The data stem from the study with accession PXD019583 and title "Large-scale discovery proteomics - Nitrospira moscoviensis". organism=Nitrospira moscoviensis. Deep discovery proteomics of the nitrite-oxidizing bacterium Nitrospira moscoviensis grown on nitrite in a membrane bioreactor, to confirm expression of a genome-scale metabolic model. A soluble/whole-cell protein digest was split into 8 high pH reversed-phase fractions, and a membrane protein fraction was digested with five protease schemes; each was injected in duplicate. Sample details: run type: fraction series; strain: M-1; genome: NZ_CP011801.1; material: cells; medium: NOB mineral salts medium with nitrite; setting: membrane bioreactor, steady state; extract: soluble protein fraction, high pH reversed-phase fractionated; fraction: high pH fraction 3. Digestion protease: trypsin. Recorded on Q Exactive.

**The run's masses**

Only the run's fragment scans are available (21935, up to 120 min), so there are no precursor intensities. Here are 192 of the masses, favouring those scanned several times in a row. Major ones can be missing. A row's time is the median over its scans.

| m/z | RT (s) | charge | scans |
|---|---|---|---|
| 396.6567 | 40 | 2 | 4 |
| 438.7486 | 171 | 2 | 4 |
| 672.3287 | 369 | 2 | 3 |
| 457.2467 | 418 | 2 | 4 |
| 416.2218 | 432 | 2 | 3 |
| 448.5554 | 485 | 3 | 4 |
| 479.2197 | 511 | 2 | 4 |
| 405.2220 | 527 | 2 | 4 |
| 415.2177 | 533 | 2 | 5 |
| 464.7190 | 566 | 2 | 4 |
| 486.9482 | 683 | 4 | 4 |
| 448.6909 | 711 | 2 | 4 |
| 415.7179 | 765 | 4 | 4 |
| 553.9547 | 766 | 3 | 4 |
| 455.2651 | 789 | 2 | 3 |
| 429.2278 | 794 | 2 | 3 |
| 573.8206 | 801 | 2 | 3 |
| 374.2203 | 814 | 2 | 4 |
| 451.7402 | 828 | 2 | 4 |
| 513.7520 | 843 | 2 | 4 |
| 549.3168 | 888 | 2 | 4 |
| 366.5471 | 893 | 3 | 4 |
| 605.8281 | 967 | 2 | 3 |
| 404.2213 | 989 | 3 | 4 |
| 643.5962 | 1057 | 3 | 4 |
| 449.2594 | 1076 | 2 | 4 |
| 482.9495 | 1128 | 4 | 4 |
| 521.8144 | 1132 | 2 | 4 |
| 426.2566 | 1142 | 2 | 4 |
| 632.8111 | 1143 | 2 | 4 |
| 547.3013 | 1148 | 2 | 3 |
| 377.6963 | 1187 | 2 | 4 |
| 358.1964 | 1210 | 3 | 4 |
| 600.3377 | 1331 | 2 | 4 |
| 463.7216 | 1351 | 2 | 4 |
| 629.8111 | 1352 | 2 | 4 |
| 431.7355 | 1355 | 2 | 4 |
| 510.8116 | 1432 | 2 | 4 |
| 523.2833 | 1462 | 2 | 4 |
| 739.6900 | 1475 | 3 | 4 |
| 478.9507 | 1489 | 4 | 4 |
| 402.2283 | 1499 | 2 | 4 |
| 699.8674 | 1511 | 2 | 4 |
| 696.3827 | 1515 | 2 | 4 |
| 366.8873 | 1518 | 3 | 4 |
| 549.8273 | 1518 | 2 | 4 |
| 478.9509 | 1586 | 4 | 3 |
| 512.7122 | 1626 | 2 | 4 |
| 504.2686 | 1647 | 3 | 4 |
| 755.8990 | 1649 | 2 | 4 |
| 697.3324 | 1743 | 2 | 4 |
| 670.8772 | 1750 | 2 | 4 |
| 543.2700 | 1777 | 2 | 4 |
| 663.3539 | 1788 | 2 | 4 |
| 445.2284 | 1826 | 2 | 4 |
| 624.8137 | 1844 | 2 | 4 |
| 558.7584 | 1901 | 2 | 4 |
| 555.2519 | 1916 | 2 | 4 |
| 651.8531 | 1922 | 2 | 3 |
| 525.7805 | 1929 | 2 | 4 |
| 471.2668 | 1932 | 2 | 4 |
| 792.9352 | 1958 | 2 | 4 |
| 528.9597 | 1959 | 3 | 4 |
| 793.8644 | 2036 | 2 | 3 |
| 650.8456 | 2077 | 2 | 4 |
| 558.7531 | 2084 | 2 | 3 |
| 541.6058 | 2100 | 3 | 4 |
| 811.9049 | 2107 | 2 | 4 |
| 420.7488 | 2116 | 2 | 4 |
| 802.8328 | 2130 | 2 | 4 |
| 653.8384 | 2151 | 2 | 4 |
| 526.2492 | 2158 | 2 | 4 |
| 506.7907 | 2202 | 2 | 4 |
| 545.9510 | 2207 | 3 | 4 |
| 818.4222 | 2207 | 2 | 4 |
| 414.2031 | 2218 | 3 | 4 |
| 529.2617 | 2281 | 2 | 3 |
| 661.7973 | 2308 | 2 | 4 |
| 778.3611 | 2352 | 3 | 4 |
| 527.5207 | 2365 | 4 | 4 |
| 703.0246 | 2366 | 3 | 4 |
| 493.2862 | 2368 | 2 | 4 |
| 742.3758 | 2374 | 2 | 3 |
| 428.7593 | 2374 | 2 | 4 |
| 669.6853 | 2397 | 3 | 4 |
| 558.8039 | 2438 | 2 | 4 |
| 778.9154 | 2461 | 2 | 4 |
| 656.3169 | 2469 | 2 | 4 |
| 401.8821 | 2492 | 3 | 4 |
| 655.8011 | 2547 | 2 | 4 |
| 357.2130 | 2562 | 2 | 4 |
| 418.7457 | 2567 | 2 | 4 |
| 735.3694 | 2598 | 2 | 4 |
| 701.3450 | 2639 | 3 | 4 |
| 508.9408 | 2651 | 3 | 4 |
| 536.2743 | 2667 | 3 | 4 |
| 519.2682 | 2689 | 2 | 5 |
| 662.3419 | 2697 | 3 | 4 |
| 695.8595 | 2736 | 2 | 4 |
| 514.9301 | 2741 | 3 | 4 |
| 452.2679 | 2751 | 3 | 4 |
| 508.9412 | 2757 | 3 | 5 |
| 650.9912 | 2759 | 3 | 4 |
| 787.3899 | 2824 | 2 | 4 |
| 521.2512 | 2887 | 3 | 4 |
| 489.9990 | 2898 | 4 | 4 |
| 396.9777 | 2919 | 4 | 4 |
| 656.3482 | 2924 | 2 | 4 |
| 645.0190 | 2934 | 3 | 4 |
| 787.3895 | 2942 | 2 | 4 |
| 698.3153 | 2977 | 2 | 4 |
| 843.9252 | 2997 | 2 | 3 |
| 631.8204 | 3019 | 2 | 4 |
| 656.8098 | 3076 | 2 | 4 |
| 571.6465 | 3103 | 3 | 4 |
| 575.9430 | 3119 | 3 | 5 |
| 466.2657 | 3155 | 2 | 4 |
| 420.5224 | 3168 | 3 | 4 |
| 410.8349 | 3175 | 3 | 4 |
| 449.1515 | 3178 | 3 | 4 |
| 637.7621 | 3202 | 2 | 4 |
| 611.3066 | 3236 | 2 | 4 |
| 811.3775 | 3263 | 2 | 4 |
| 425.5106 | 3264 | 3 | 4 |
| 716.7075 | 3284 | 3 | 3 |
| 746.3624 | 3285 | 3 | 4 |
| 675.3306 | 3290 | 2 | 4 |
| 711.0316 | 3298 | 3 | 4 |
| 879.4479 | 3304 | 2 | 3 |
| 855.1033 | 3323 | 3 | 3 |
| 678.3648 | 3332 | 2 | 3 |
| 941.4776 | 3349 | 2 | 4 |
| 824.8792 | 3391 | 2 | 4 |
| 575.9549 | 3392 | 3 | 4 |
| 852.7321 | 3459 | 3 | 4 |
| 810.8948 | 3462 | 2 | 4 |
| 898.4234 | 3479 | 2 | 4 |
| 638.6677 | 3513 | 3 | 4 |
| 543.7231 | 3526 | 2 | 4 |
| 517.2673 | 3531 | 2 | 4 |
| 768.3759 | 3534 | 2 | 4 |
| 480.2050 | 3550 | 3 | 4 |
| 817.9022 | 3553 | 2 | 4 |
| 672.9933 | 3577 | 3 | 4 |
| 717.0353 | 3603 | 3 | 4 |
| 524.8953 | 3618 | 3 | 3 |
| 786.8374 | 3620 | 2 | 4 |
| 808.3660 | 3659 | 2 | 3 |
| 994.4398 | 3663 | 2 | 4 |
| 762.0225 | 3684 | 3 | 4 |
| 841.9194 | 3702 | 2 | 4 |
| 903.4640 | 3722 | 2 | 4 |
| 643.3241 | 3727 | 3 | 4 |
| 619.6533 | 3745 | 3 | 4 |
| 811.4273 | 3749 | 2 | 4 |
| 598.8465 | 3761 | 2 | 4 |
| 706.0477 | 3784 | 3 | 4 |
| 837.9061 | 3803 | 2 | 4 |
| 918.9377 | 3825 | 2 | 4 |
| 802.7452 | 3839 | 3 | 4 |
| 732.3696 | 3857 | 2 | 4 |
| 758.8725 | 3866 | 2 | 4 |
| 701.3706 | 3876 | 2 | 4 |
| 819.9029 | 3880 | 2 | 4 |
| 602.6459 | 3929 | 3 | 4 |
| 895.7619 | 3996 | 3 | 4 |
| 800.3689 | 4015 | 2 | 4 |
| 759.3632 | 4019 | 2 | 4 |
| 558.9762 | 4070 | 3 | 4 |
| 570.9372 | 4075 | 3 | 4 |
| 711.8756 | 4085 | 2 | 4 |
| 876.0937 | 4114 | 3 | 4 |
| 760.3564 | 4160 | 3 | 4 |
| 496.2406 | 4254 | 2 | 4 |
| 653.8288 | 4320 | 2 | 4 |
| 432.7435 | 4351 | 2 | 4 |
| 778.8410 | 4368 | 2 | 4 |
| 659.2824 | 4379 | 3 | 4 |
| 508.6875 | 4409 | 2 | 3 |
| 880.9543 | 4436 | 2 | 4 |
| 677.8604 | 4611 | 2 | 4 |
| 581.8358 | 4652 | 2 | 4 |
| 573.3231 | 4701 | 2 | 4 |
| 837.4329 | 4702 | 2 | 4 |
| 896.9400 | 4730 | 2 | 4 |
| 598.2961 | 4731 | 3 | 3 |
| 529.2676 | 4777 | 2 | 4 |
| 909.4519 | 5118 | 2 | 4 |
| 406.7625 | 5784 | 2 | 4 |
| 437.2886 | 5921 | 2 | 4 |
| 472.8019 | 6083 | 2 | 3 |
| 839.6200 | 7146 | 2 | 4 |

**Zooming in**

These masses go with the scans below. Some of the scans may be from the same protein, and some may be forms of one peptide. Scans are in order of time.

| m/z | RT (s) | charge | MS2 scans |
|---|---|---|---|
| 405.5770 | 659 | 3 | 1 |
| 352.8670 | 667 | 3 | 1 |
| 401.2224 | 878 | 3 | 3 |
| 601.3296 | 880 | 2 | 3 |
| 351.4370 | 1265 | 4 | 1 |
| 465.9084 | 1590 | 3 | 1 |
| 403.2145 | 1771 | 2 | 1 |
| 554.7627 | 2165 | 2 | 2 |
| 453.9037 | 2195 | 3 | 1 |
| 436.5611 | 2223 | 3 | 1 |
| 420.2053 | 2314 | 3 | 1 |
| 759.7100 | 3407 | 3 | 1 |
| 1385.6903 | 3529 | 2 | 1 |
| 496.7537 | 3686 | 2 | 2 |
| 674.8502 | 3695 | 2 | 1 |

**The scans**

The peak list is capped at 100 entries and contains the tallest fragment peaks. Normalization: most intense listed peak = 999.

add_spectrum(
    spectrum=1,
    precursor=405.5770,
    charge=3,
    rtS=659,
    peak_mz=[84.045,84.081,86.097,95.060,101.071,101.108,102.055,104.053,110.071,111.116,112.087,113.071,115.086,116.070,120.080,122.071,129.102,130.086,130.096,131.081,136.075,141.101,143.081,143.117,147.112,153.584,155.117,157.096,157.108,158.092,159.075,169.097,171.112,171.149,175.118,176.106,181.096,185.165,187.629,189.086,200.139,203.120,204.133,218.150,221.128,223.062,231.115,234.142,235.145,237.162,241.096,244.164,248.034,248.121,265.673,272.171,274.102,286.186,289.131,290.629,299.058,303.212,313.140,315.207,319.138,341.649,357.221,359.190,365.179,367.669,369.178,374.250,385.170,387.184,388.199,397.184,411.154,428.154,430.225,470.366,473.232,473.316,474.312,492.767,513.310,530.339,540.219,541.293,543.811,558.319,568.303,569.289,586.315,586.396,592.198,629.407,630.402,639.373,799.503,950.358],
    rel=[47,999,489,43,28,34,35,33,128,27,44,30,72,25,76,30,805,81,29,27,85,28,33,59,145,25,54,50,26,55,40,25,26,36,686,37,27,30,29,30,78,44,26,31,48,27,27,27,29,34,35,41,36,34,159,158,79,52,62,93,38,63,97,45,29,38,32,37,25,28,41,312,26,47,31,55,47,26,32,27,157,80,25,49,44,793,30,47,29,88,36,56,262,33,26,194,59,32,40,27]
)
Assignment: KASEGLVGVAKR - confident, 99%
Interpreted peaks: 175.118 y1+, 303.212 y2+, 374.250 y3+, 187.629 y3++, 473.316 y4+, 237.162 y4++, 530.339 y5+, 265.673 y5++, 629.407 y6+, 315.207 y6++, 799.503 y8+, 543.811 y11++, 200.139 b2+, 473.232 b5+, 586.315 b6+, 157.108 y1-H2O+, 158.092 y1-NH3+, 286.186 y2-NH3+, 357.221 y3-NH3+, 513.310 y5-NH3+, 568.303 b6-H2O+, 569.289 b6-NH3+, 101.108 a1+, 558.319 a6+, 129.102 int VG-CO, 131.081 int AS-CO, 143.117 int GL-CO, 157.096 int VG, 159.075 int AS, 171.112 int GL, 274.102 int SEG, 387.184 int SEGL, 84.045 immonium E-H2O, 84.081 immonium K-NH3, 86.097 immonium L/I, 102.055 immonium E, 112.087 immonium R-NH3

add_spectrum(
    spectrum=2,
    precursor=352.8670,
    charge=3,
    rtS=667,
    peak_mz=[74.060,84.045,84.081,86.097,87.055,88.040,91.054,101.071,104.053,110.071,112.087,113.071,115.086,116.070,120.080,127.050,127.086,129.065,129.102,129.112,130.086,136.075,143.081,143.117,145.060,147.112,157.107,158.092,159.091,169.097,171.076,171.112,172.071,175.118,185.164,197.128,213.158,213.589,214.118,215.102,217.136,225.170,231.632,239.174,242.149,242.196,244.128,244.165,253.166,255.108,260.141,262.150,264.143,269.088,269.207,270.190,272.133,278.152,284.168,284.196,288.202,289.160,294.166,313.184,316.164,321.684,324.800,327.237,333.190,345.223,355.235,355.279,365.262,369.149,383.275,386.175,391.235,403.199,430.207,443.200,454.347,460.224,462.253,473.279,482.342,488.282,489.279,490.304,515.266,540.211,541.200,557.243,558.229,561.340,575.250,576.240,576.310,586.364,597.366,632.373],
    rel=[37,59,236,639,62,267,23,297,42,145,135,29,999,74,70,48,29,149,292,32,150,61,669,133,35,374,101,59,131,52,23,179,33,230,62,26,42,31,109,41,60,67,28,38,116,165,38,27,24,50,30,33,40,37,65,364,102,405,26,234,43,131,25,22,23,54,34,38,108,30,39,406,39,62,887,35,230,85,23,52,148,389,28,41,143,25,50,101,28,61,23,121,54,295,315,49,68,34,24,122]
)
Assignment: RILVDGNNR - confident, 99%
Interpreted peaks: 175.118 y1+, 289.160 y2+, 403.199 y3+, 460.224 y4+, 575.250 y5+, 270.190 b2+, 383.275 b3+, 482.342 b4+, 597.366 b5+, 157.107 y1-H2O+, 158.092 y1-NH3+, 272.133 y2-NH3+, 386.175 y3-NH3+, 443.200 y4-NH3+, 557.243 y5-H2O+, 558.229 y5-NH3+, 253.166 b2-NH3+, 127.086 b2-NH3++, 365.262 b3-H2O+, 129.112 a1+, 242.196 a2+, 355.279 a3+, 454.347 a4+, 86.097 immonium L/I, 87.055 immonium N, 88.040 immonium D, 112.087 immonium R-NH3
Likely co-fragmented peptide: AAAVIMK (2+, m/z 352.21): 143.081 b2+, 147.112 y1+, 214.118 b3+, 278.152 y2+, 313.184 b4+, 391.235 y3+, 490.304 y4+, 561.340 y5+, 632.373 y6+

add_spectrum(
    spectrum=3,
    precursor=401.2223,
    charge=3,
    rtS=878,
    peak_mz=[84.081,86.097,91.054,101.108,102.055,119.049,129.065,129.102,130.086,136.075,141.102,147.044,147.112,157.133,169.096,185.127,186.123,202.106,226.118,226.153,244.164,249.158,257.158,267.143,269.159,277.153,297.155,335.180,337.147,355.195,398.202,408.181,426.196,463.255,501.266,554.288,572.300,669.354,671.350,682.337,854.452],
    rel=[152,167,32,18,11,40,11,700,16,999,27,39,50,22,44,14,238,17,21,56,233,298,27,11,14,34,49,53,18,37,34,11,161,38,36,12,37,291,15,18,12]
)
Assignment: YLAGKPAGAEPK - confident, 99%
Interpreted peaks: 147.112 y1+, 244.164 y2+, 501.266 y5+, 572.300 y6+, 669.354 y7+, 335.180 y7++, 463.255 y10++, 277.153 b2+, 129.102 y1-H2O+, 130.086 y1-NH3+, 226.153 y2-H2O+, 355.195 y3-H2O+, 554.288 y6-H2O+, 249.158 a2+, 129.065 int AG, 141.102 int PA-CO, 157.133 int LA-CO, 169.096 int PA, 185.127 int LA, 186.123 int GK, 226.118 int PAG, 257.158 int AGK, 297.155 int PAGA, 426.196 int PAGAE, 84.081 immonium K-NH3, 86.097 immonium L/I, 101.108 immonium K, 102.055 immonium E, 136.075 immonium Y

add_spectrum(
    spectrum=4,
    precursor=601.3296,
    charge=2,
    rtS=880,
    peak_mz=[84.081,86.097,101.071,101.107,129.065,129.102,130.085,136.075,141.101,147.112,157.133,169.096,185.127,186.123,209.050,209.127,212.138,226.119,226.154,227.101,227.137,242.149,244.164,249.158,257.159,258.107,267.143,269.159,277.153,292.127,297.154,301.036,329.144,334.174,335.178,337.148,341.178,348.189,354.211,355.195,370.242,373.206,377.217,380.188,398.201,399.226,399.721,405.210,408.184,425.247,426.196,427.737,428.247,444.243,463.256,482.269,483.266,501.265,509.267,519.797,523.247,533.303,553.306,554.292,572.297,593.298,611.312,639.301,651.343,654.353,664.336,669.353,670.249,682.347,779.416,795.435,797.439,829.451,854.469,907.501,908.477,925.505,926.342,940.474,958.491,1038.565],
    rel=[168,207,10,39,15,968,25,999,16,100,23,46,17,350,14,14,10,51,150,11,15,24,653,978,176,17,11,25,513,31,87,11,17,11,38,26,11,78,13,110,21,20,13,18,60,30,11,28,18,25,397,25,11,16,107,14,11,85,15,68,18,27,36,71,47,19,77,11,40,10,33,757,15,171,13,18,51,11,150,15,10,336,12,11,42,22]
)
The same neutral mass as scan 3, at another charge and at about the same time. Shared peaks include that scan's b2+, y1+, y2+, y5+, y6+, y7+, y7++ and y10++.
Assignment: YLAGKPAGAEPK - confident, 99%
Interpreted peaks: 147.112 y1+, 244.164 y2+, 373.206 y3+, 444.243 y4+, 501.265 y5+, 572.297 y6+, 669.353 y7+, 335.178 y7++, 797.439 y8+, 399.226 y8++, 854.469 y9+, 427.737 y9++, 925.505 y10+, 463.256 y10++, 519.797 y11++, 277.153 b2+, 348.189 b3+, 405.210 b4+, 533.303 b5+, 829.451 b9+, 958.491 b10+, 129.102 y1-H2O+, 130.085 y1-NH3+, 226.154 y2-H2O+, 227.137 y2-NH3+, 355.195 y3-H2O+, 554.292 y6-H2O+, 651.343 y7-H2O+, 907.501 y10-H2O+, 908.477 y10-NH3+, 940.474 b10-H2O+, 249.158 a2+, 377.217 a4+, 101.071 int AG-CO, 129.065 int AG, 141.101 int PA-CO, 157.133 int LA-CO, 169.096 int PA, 185.127 int LA, 186.123 int GK, 226.119 int PAG, 227.101 int EP, 242.149 int LAG, 257.159 int AGK, 258.107 int GAE, 297.154 int PAGA, 329.144 int AGAE, 354.211 int AGKP, 370.242 int LAGK, 426.196 int PAGAE, 523.247 int PAGAEP, 84.081 immonium K-NH3, 86.097 immonium L/I, 101.107 immonium K, 136.075 immonium Y

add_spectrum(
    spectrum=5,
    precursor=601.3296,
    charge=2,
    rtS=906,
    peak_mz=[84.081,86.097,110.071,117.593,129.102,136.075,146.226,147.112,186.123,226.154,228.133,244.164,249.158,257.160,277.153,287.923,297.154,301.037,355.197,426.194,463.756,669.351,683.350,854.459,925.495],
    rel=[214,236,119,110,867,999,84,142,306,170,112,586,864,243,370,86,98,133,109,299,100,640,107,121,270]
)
Same precursor as scan 4 and at about the same time. Shared peaks include that scan's b2+, y1+, y2+, y7+, y9+ and y10+.
Assignment: YLAGKPAGAEPK - probable, 90%
Interpreted peaks: 147.112 y1+, 244.164 y2+, 669.351 y7+, 854.459 y9+, 925.495 y10+, 277.153 b2+, 129.102 y1-H2O+, 226.154 y2-H2O+, 355.197 y3-H2O+, 249.158 a2+, 186.123 int GK, 257.160 int AGK, 297.154 int PAGA, 426.194 int PAGAE, 84.081 immonium K-NH3, 86.097 immonium L/I, 136.075 immonium Y

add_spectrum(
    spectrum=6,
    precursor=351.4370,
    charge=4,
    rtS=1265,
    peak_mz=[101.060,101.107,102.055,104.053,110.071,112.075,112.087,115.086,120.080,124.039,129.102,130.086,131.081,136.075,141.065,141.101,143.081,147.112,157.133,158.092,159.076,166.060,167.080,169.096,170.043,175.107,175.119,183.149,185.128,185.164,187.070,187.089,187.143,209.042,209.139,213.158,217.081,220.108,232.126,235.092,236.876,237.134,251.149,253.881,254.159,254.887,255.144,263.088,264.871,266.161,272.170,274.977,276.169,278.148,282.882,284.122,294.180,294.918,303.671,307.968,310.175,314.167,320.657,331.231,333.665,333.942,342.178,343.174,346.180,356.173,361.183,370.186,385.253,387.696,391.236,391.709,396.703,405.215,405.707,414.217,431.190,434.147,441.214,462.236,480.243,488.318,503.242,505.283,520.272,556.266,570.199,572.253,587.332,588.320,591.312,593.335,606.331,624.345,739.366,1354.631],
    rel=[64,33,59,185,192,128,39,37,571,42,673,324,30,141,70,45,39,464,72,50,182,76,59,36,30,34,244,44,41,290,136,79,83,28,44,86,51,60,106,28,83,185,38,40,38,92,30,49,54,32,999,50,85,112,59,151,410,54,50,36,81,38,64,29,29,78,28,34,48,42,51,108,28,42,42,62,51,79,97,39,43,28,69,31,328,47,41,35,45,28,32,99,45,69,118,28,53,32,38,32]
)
Assignment: VHKGTTDAIGEFK - confident, 99%
Interpreted peaks: 147.112 y1+, 294.180 y2+, 480.243 y4+, 593.335 y5+, 237.134 b2+, 175.107 b5+++, 624.345 b6+, 739.366 b7+, 370.186 b7++, 405.707 b8++, 129.102 y1-H2O+, 130.086 y1-NH3+, 276.169 y2-H2O+, 405.215 y3-H2O+, 462.236 y4-H2O+, 505.283 b5-H2O+, 606.331 b6-H2O+, 303.671 b6-H2O++, 361.183 b7-H2O++, 396.703 b8-H2O++, 209.139 a2+, 101.107 immonium K, 102.055 immonium E, 110.071 immonium H, 120.080 immonium F

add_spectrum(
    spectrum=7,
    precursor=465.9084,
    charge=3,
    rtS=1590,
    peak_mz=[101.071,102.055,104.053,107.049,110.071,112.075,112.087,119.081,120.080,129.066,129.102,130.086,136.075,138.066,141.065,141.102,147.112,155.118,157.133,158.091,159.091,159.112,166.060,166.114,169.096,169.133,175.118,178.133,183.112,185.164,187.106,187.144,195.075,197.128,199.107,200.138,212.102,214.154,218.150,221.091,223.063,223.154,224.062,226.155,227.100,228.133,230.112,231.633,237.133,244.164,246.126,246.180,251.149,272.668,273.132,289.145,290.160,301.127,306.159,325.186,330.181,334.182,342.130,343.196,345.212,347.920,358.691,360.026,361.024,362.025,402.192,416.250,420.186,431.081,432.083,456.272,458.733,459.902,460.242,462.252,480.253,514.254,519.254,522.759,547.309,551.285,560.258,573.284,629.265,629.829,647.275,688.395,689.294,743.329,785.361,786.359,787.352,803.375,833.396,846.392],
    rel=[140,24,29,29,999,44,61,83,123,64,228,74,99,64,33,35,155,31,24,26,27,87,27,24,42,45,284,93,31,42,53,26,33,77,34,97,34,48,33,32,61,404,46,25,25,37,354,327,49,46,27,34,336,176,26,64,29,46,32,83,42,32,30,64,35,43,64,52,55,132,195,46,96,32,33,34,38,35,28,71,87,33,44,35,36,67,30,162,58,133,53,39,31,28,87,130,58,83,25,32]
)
Assignment: HLTQIPEDMRR - confident, 99%
Interpreted peaks: 175.118 y1+, 166.114 y2++, 462.252 y3+, 231.633 y3++, 289.145 y4++, 803.375 y6+, 402.192 y6++, 458.733 y7++, 522.759 y8++, 573.284 y9++, 629.829 y10++, 251.149 b2+, 480.253 b4+, 158.091 y1-NH3+, 560.258 y4-NH3+, 689.294 y5-NH3+, 785.361 y6-H2O+, 786.359 y6-NH3+, 514.254 y8-NH3++, 334.182 b3-H2O+, 223.154 a2+, 459.902 precursor-H2O+++, 199.107 int PE-CO, 212.102 int TQ-H2O, 227.100 int PE, 230.112 int TQ, 325.186 int LTQ-H2O, 342.130 int PED, 343.196 int LTQ, 629.265 int PEDMR, 101.071 immonium Q, 102.055 immonium E, 104.053 immonium M, 110.071 immonium H, 112.087 immonium R-NH3

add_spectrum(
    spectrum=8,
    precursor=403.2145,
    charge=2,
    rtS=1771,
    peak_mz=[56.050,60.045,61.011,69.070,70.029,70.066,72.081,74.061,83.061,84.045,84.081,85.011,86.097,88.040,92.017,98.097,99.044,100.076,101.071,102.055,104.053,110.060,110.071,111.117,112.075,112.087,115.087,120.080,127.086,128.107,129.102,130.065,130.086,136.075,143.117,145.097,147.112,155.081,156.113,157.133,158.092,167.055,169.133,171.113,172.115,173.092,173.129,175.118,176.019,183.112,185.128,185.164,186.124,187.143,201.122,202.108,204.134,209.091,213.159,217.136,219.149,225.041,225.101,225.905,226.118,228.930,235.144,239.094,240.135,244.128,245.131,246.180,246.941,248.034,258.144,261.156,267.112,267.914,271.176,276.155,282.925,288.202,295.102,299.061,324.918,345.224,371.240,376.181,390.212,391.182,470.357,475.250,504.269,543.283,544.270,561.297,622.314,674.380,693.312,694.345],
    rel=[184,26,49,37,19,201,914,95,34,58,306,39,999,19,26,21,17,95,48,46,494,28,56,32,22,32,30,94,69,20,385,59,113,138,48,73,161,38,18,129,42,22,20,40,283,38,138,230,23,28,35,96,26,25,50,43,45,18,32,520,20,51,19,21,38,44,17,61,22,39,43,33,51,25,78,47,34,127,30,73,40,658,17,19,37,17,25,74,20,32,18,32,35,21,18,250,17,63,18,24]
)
Assignment: MLGTDIR - probable, 95%
Interpreted peaks: 175.118 y1+, 288.202 y2+, 561.297 y5+, 674.380 y6+, 245.131 b2+, 158.092 y1-NH3+, 271.176 y2-NH3+, 244.128 y4-NH3++, 543.283 y5-H2O+, 544.270 y5-NH3+, 217.136 a2+, 74.061 immonium T, 86.097 immonium L/I, 88.040 immonium D, 104.053 immonium M, 112.087 immonium R-NH3

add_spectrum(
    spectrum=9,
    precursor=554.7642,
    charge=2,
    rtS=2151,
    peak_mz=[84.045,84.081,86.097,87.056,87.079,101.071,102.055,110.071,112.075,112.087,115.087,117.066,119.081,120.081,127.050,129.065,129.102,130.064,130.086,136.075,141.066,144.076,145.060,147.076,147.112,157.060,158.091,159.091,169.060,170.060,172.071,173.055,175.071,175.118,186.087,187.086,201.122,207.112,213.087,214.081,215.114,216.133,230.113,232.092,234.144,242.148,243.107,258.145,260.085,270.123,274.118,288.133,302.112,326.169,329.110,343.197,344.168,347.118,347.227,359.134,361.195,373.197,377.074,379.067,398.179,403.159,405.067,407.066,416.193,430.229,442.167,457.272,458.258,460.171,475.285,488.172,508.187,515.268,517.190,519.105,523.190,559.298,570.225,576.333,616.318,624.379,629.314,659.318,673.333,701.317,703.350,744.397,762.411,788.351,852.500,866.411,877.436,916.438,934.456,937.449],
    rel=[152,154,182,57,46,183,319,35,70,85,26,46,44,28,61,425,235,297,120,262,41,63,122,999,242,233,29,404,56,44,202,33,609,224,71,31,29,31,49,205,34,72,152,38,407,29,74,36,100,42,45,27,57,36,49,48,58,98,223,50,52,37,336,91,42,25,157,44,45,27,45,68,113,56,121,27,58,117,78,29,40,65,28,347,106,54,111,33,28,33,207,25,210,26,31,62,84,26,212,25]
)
Assignment: SSGDWTQLSK - confident, 99%
Interpreted peaks: 147.112 y1+, 234.144 y2+, 347.227 y3+, 475.285 y4+, 576.333 y5+, 762.411 y6+, 877.436 y7+, 934.456 y8+, 175.071 b2+, 232.092 b3+, 347.118 b4+, 129.102 y1-H2O+, 130.086 y1-NH3+, 216.133 y2-H2O+, 457.272 y4-H2O+, 458.258 y4-NH3+, 744.397 y6-H2O+, 373.197 y6-NH3++, 157.060 b2-H2O+, 214.081 b3-H2O+, 329.110 b4-H2O+, 147.076 a2+, 117.066 int SG-CO, 127.050 int SG-H2O, 145.060 int SG, 173.055 int GD, 201.122 int LS, 230.113 int TQ, 242.148 int QL, 260.085 int SGD, 270.123 int WT-H2O, 274.118 int DW-CO, 288.133 int WT, 302.112 int DW, 343.197 int TQL, 359.134 int GDW, 398.179 int WTQ-H2O, 403.159 int DWT, 416.193 int WTQ, 430.229 int TQLS, 84.045 immonium Q-NH3, 84.081 immonium K-NH3, 86.097 immonium L/I, 101.071 immonium Q, 159.091 immonium W

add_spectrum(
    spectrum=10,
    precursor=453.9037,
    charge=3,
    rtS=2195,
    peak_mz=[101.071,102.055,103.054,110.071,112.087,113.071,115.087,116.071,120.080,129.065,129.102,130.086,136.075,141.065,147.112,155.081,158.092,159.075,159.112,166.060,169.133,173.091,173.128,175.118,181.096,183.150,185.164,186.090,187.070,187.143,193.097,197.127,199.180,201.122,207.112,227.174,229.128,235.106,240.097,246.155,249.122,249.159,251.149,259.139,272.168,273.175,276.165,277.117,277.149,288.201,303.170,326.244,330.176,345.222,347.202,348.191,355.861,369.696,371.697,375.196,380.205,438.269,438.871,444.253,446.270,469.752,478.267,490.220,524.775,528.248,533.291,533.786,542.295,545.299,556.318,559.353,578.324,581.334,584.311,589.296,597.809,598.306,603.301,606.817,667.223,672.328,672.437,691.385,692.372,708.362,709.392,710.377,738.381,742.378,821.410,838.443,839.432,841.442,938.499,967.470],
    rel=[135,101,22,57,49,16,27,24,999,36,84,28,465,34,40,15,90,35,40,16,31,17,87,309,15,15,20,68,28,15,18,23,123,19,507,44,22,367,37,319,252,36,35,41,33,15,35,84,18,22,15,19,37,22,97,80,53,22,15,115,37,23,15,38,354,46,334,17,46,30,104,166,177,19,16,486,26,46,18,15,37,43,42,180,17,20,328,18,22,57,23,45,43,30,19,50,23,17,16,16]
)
Assignment: FEQPVRIDEAR - confident, 99%
Interpreted peaks: 175.118 y1+, 246.155 y2+, 375.196 y3+, 490.220 y4+, 603.301 y5+, 380.205 y6++, 478.267 y8++, 542.295 y9++, 606.817 y10++, 277.117 b2+, 158.092 y1-NH3+, 229.128 y2-NH3+, 742.378 y6-NH3+, 371.697 y6-NH3++, 841.442 y7-NH3+, 938.499 y8-NH3+, 469.752 y8-NH3++, 533.291 y9-H2O++, 533.786 y9-NH3++, 597.809 y10-H2O++, 598.306 y10-NH3++, 249.122 a2+, 169.133 int PV-CO, 197.127 int PV, 581.334 int PVRID, 710.377 int PVRIDE, 101.071 immonium Q, 102.055 immonium E, 112.087 immonium R-NH3, 120.080 immonium F
Likely co-fragmented peptide: AYIIVATR (2+, m/z 453.77): 235.106 b2+, 276.165 y2+, 347.202 y3+, 348.191 b3+, 446.270 y4+, 559.353 y5+, 672.437 y6+

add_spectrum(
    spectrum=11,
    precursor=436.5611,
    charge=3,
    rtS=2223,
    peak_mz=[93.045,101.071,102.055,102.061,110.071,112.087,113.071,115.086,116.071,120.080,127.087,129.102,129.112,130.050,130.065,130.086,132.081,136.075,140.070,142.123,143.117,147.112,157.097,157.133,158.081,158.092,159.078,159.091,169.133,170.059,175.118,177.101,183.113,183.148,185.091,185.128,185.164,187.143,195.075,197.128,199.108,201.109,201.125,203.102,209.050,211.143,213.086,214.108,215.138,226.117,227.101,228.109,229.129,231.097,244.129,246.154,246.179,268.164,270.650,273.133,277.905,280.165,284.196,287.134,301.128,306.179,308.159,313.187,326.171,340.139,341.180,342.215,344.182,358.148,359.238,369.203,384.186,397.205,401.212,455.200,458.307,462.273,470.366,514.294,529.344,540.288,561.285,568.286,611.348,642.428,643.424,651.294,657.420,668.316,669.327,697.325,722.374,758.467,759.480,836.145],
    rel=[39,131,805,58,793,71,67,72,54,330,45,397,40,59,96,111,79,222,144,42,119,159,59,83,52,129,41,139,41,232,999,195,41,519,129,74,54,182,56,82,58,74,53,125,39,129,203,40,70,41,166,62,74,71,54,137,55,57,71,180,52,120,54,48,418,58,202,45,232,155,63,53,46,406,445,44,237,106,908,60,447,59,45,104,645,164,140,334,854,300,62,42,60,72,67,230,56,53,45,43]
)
Assignment: HYGPIEPLPER - confident, 99%
Interpreted peaks: 175.118 y1+, 401.212 y3+, 201.109 y3++, 514.294 y4+, 611.348 y5+, 306.179 y5++, 301.128 b2+, 358.148 b3+, 455.200 b4+, 228.109 b4++, 568.286 b5+, 697.325 b6+, 158.092 y1-NH3+, 287.134 y2-NH3+, 384.186 y3-NH3+, 722.374 y6-H2O+, 340.139 b3-H2O+, 273.133 a2+, 540.288 a5+, 669.327 a6+, 268.164 int GPI, 397.205 int GPIE, 102.055 immonium E, 110.071 immonium H, 112.087 immonium R-NH3, 129.112 immonium R, 136.075 immonium Y
Likely co-fragmented peptide: ETLAVLAR (2+, m/z 436.76): 231.097 b2+, 246.154 y2+, 344.182 b3+, 359.238 y3+, 458.307 y4+, 529.344 y5+, 642.428 y6+

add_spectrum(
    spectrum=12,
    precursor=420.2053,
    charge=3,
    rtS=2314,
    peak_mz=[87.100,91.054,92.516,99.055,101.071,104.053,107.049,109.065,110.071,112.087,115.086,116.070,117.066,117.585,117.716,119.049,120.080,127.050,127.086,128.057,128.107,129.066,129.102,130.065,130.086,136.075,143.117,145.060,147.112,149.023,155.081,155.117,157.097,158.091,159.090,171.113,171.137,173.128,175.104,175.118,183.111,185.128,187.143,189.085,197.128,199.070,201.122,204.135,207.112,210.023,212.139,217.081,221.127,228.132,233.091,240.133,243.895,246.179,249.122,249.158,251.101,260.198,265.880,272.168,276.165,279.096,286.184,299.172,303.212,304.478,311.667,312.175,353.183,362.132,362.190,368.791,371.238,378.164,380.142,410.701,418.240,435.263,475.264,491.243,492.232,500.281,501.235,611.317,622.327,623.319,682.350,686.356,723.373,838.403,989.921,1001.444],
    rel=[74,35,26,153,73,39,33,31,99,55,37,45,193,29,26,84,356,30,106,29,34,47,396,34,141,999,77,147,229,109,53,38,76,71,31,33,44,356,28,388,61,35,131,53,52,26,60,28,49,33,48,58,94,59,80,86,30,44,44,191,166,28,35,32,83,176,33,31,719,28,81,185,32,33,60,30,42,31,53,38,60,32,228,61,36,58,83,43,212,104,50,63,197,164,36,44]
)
Assignment: GSLYDTFGDKR - confident, 99%
Interpreted peaks: 175.118 y1+, 303.212 y2+, 418.240 y3+, 475.264 y4+, 622.327 y5+, 311.667 y5++, 723.373 y6+, 362.190 y6++, 838.403 y7+, 501.235 y8++, 145.060 b2+, 158.091 y1-NH3+, 286.184 y2-NH3+, 353.183 y6-H2O++, 410.701 y7-H2O++, 492.232 y8-H2O++, 127.050 b2-H2O+, 240.133 b3-H2O+, 117.066 a2+, 173.128 int SL-CO, 183.111 int SL-H2O, 189.085 int DT-CO, 199.070 int DT-H2O, 201.122 int SL, 217.081 int DT, 221.127 int TF-CO, 249.122 int TF, 251.101 int YD-CO, 279.096 int YD, 362.132 int YDT-H2O, 380.142 int YDT, 112.087 immonium R-NH3, 120.080 immonium F, 136.075 immonium Y

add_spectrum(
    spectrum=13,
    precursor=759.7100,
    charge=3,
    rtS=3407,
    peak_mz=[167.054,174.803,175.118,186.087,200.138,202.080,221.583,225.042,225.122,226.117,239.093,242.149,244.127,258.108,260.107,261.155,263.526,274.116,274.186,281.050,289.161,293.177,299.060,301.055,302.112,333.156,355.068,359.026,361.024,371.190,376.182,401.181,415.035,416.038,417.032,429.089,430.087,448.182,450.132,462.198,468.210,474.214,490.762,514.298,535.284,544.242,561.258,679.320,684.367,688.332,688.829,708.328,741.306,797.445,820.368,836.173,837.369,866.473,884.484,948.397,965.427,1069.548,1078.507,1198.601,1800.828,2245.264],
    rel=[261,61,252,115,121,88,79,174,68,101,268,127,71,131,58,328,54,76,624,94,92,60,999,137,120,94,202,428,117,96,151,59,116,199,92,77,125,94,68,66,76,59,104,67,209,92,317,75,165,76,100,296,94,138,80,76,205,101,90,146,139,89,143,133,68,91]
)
Assignment: KALEANGLSNAELQEFGQDNK picked at isotope +1 - confident, 99%
Interpreted peaks: 261.155 y2+, 376.182 y3+, 561.258 y5+, 708.328 y6+, 837.369 y7+, 965.427 y8+, 1078.507 y9+, 200.138 b2+, 684.367 b7+, 797.445 b8+, 884.484 b9+, 1069.548 b11+, 535.284 b11++, 1198.601 b12+, 244.127 y2-NH3+, 544.242 y5-NH3+, 948.397 y8-NH3+, 474.214 y8-H2O++, 866.473 b9-H2O+, 490.762 b10-H2O++, 333.156 int FGQ, 371.190 int ELQ, 448.182 int FGQD, 462.198 int QEFG

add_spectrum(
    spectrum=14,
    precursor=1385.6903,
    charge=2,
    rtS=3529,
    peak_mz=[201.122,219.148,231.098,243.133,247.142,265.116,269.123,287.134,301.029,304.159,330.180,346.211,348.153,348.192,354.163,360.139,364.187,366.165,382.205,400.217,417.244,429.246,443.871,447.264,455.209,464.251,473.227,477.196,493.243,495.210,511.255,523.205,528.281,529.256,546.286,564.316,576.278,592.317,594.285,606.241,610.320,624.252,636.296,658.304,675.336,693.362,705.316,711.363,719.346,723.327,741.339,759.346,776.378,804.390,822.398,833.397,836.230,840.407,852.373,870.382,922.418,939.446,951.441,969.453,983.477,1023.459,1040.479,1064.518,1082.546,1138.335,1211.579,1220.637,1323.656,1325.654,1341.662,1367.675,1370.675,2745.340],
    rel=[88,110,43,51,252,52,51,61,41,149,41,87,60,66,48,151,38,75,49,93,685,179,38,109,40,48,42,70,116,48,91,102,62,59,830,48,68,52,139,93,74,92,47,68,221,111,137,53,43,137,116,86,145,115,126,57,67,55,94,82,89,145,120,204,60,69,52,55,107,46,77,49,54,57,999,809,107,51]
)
Assignment: no peptide assigned

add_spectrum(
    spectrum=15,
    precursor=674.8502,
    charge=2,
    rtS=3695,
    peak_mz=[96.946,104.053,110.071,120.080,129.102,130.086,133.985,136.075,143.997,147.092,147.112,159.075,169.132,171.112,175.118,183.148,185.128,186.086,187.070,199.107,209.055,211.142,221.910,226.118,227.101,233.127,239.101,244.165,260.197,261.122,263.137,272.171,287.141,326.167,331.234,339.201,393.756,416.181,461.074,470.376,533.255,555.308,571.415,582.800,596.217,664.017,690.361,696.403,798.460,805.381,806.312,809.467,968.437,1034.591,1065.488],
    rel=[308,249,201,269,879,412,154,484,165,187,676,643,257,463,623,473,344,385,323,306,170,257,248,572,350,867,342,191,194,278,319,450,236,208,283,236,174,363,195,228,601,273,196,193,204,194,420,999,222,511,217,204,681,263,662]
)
Assignment: LGIPYDTEEALK - confident, 99%
Interpreted peaks: 147.112 y1+, 260.197 y2+, 331.234 y3+, 690.361 y6+, 805.381 y7+, 533.255 y9++, 171.112 b2+, 129.102 y1-H2O+, 130.086 y1-NH3+, 136.075 immonium Y

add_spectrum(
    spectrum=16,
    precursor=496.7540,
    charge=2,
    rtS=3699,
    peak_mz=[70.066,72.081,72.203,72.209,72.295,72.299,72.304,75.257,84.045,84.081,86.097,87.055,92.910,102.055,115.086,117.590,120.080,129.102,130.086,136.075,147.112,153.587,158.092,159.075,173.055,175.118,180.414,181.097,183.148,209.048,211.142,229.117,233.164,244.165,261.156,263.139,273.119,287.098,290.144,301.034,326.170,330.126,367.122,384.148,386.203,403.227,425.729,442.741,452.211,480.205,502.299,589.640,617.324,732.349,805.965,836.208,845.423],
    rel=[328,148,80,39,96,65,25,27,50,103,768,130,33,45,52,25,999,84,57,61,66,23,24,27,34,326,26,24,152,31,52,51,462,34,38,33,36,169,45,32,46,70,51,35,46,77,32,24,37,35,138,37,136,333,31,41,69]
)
Assignment: FLDDVLDR - confident, 99%
Interpreted peaks: 175.118 y1+, 290.144 y2+, 403.227 y3+, 502.299 y4+, 617.324 y5+, 732.349 y6+, 845.423 y7+, 261.156 b2+, 158.092 y1-NH3+, 273.119 y2-NH3+, 386.203 y3-NH3+, 233.164 a2+, 229.117 int LD, 330.126 int DDV, 72.081 immonium V, 86.097 immonium L/I, 120.080 immonium F

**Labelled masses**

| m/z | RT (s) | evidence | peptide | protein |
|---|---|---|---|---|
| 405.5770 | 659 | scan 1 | KASEGLVGVAKR | Putative Ferredoxin-NADP(+) reductase (A0A0K2GCC5) |
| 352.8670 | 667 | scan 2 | RILVDGNNR | Putative Ferredoxin-NADP(+) reductase (A0A0K2GCC5) |
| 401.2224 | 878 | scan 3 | YLAGKPAGAEPK | Putative Ferredoxin-NADP(+) reductase (A0A0K2GCC5) |
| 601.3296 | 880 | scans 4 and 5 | YLAGKPAGAEPK | Putative Ferredoxin-NADP(+) reductase (A0A0K2GCC5) |
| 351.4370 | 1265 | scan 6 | VHKGTTDAIGEFK | Putative Ferredoxin-NADP(+) reductase (A0A0K2GCC5) |
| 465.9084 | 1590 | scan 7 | HLTQIPEDMRR | nrdZ |
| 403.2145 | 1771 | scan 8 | MLGTDIR | Uncharacterized protein (A0A0K2GF28) |
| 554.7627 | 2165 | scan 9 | SSGDWTQLSK | Uncharacterized protein (A0A0K2GF28) |
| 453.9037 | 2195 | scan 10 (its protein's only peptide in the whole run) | FEQPVRIDEAR | secF (rests on one peptide) |
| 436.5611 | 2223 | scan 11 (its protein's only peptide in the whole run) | HYGPIEPLPER | moaA (rests on one peptide) |
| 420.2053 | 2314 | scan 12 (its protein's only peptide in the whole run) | GSLYDTFGDKR | Putative tetR-family transcriptional regulator (A0A0K2G7C7) (rests on one peptide) |
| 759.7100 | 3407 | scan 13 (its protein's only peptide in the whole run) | KALEANGLSNAELQEFGQDNK picked at isotope +1 | secF (rests on one peptide) |
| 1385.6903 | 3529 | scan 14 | no label | - |
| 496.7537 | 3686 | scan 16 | FLDDVLDR | nrdZ |
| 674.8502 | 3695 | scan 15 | LGIPYDTEEALK | nrdZ |

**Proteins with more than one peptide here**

- Scans 1, 2, 3, 4, 5 and 6: 4 peptides of Putative Ferredoxin-NADP(+) reductase (NITMOv2_2087, A0A0K2GCC5). These scans cover residues 255-263, 356-367, 379-390 and 422-434 of its 450 residues.
- Scans 7, 15 and 16: 3 peptides of Vitamin B12-dependent ribonucleotide reductase (nrdZ, A0A0K2GB93). These scans cover residues 321-328, 360-371 and 488-498 of its 577 residues.
- Scans 8 and 9: 2 peptides of Uncharacterized protein (NITMOv2_3166, A0A0K2GF28). These scans cover residues 1-7 and 47-56 of its 113 residues.
- Scans 10 and 13: 2 peptides of Protein-export membrane protein SecF (secF, A0A0K2GGR1). These scans cover residues 58-89 of its 305 residues.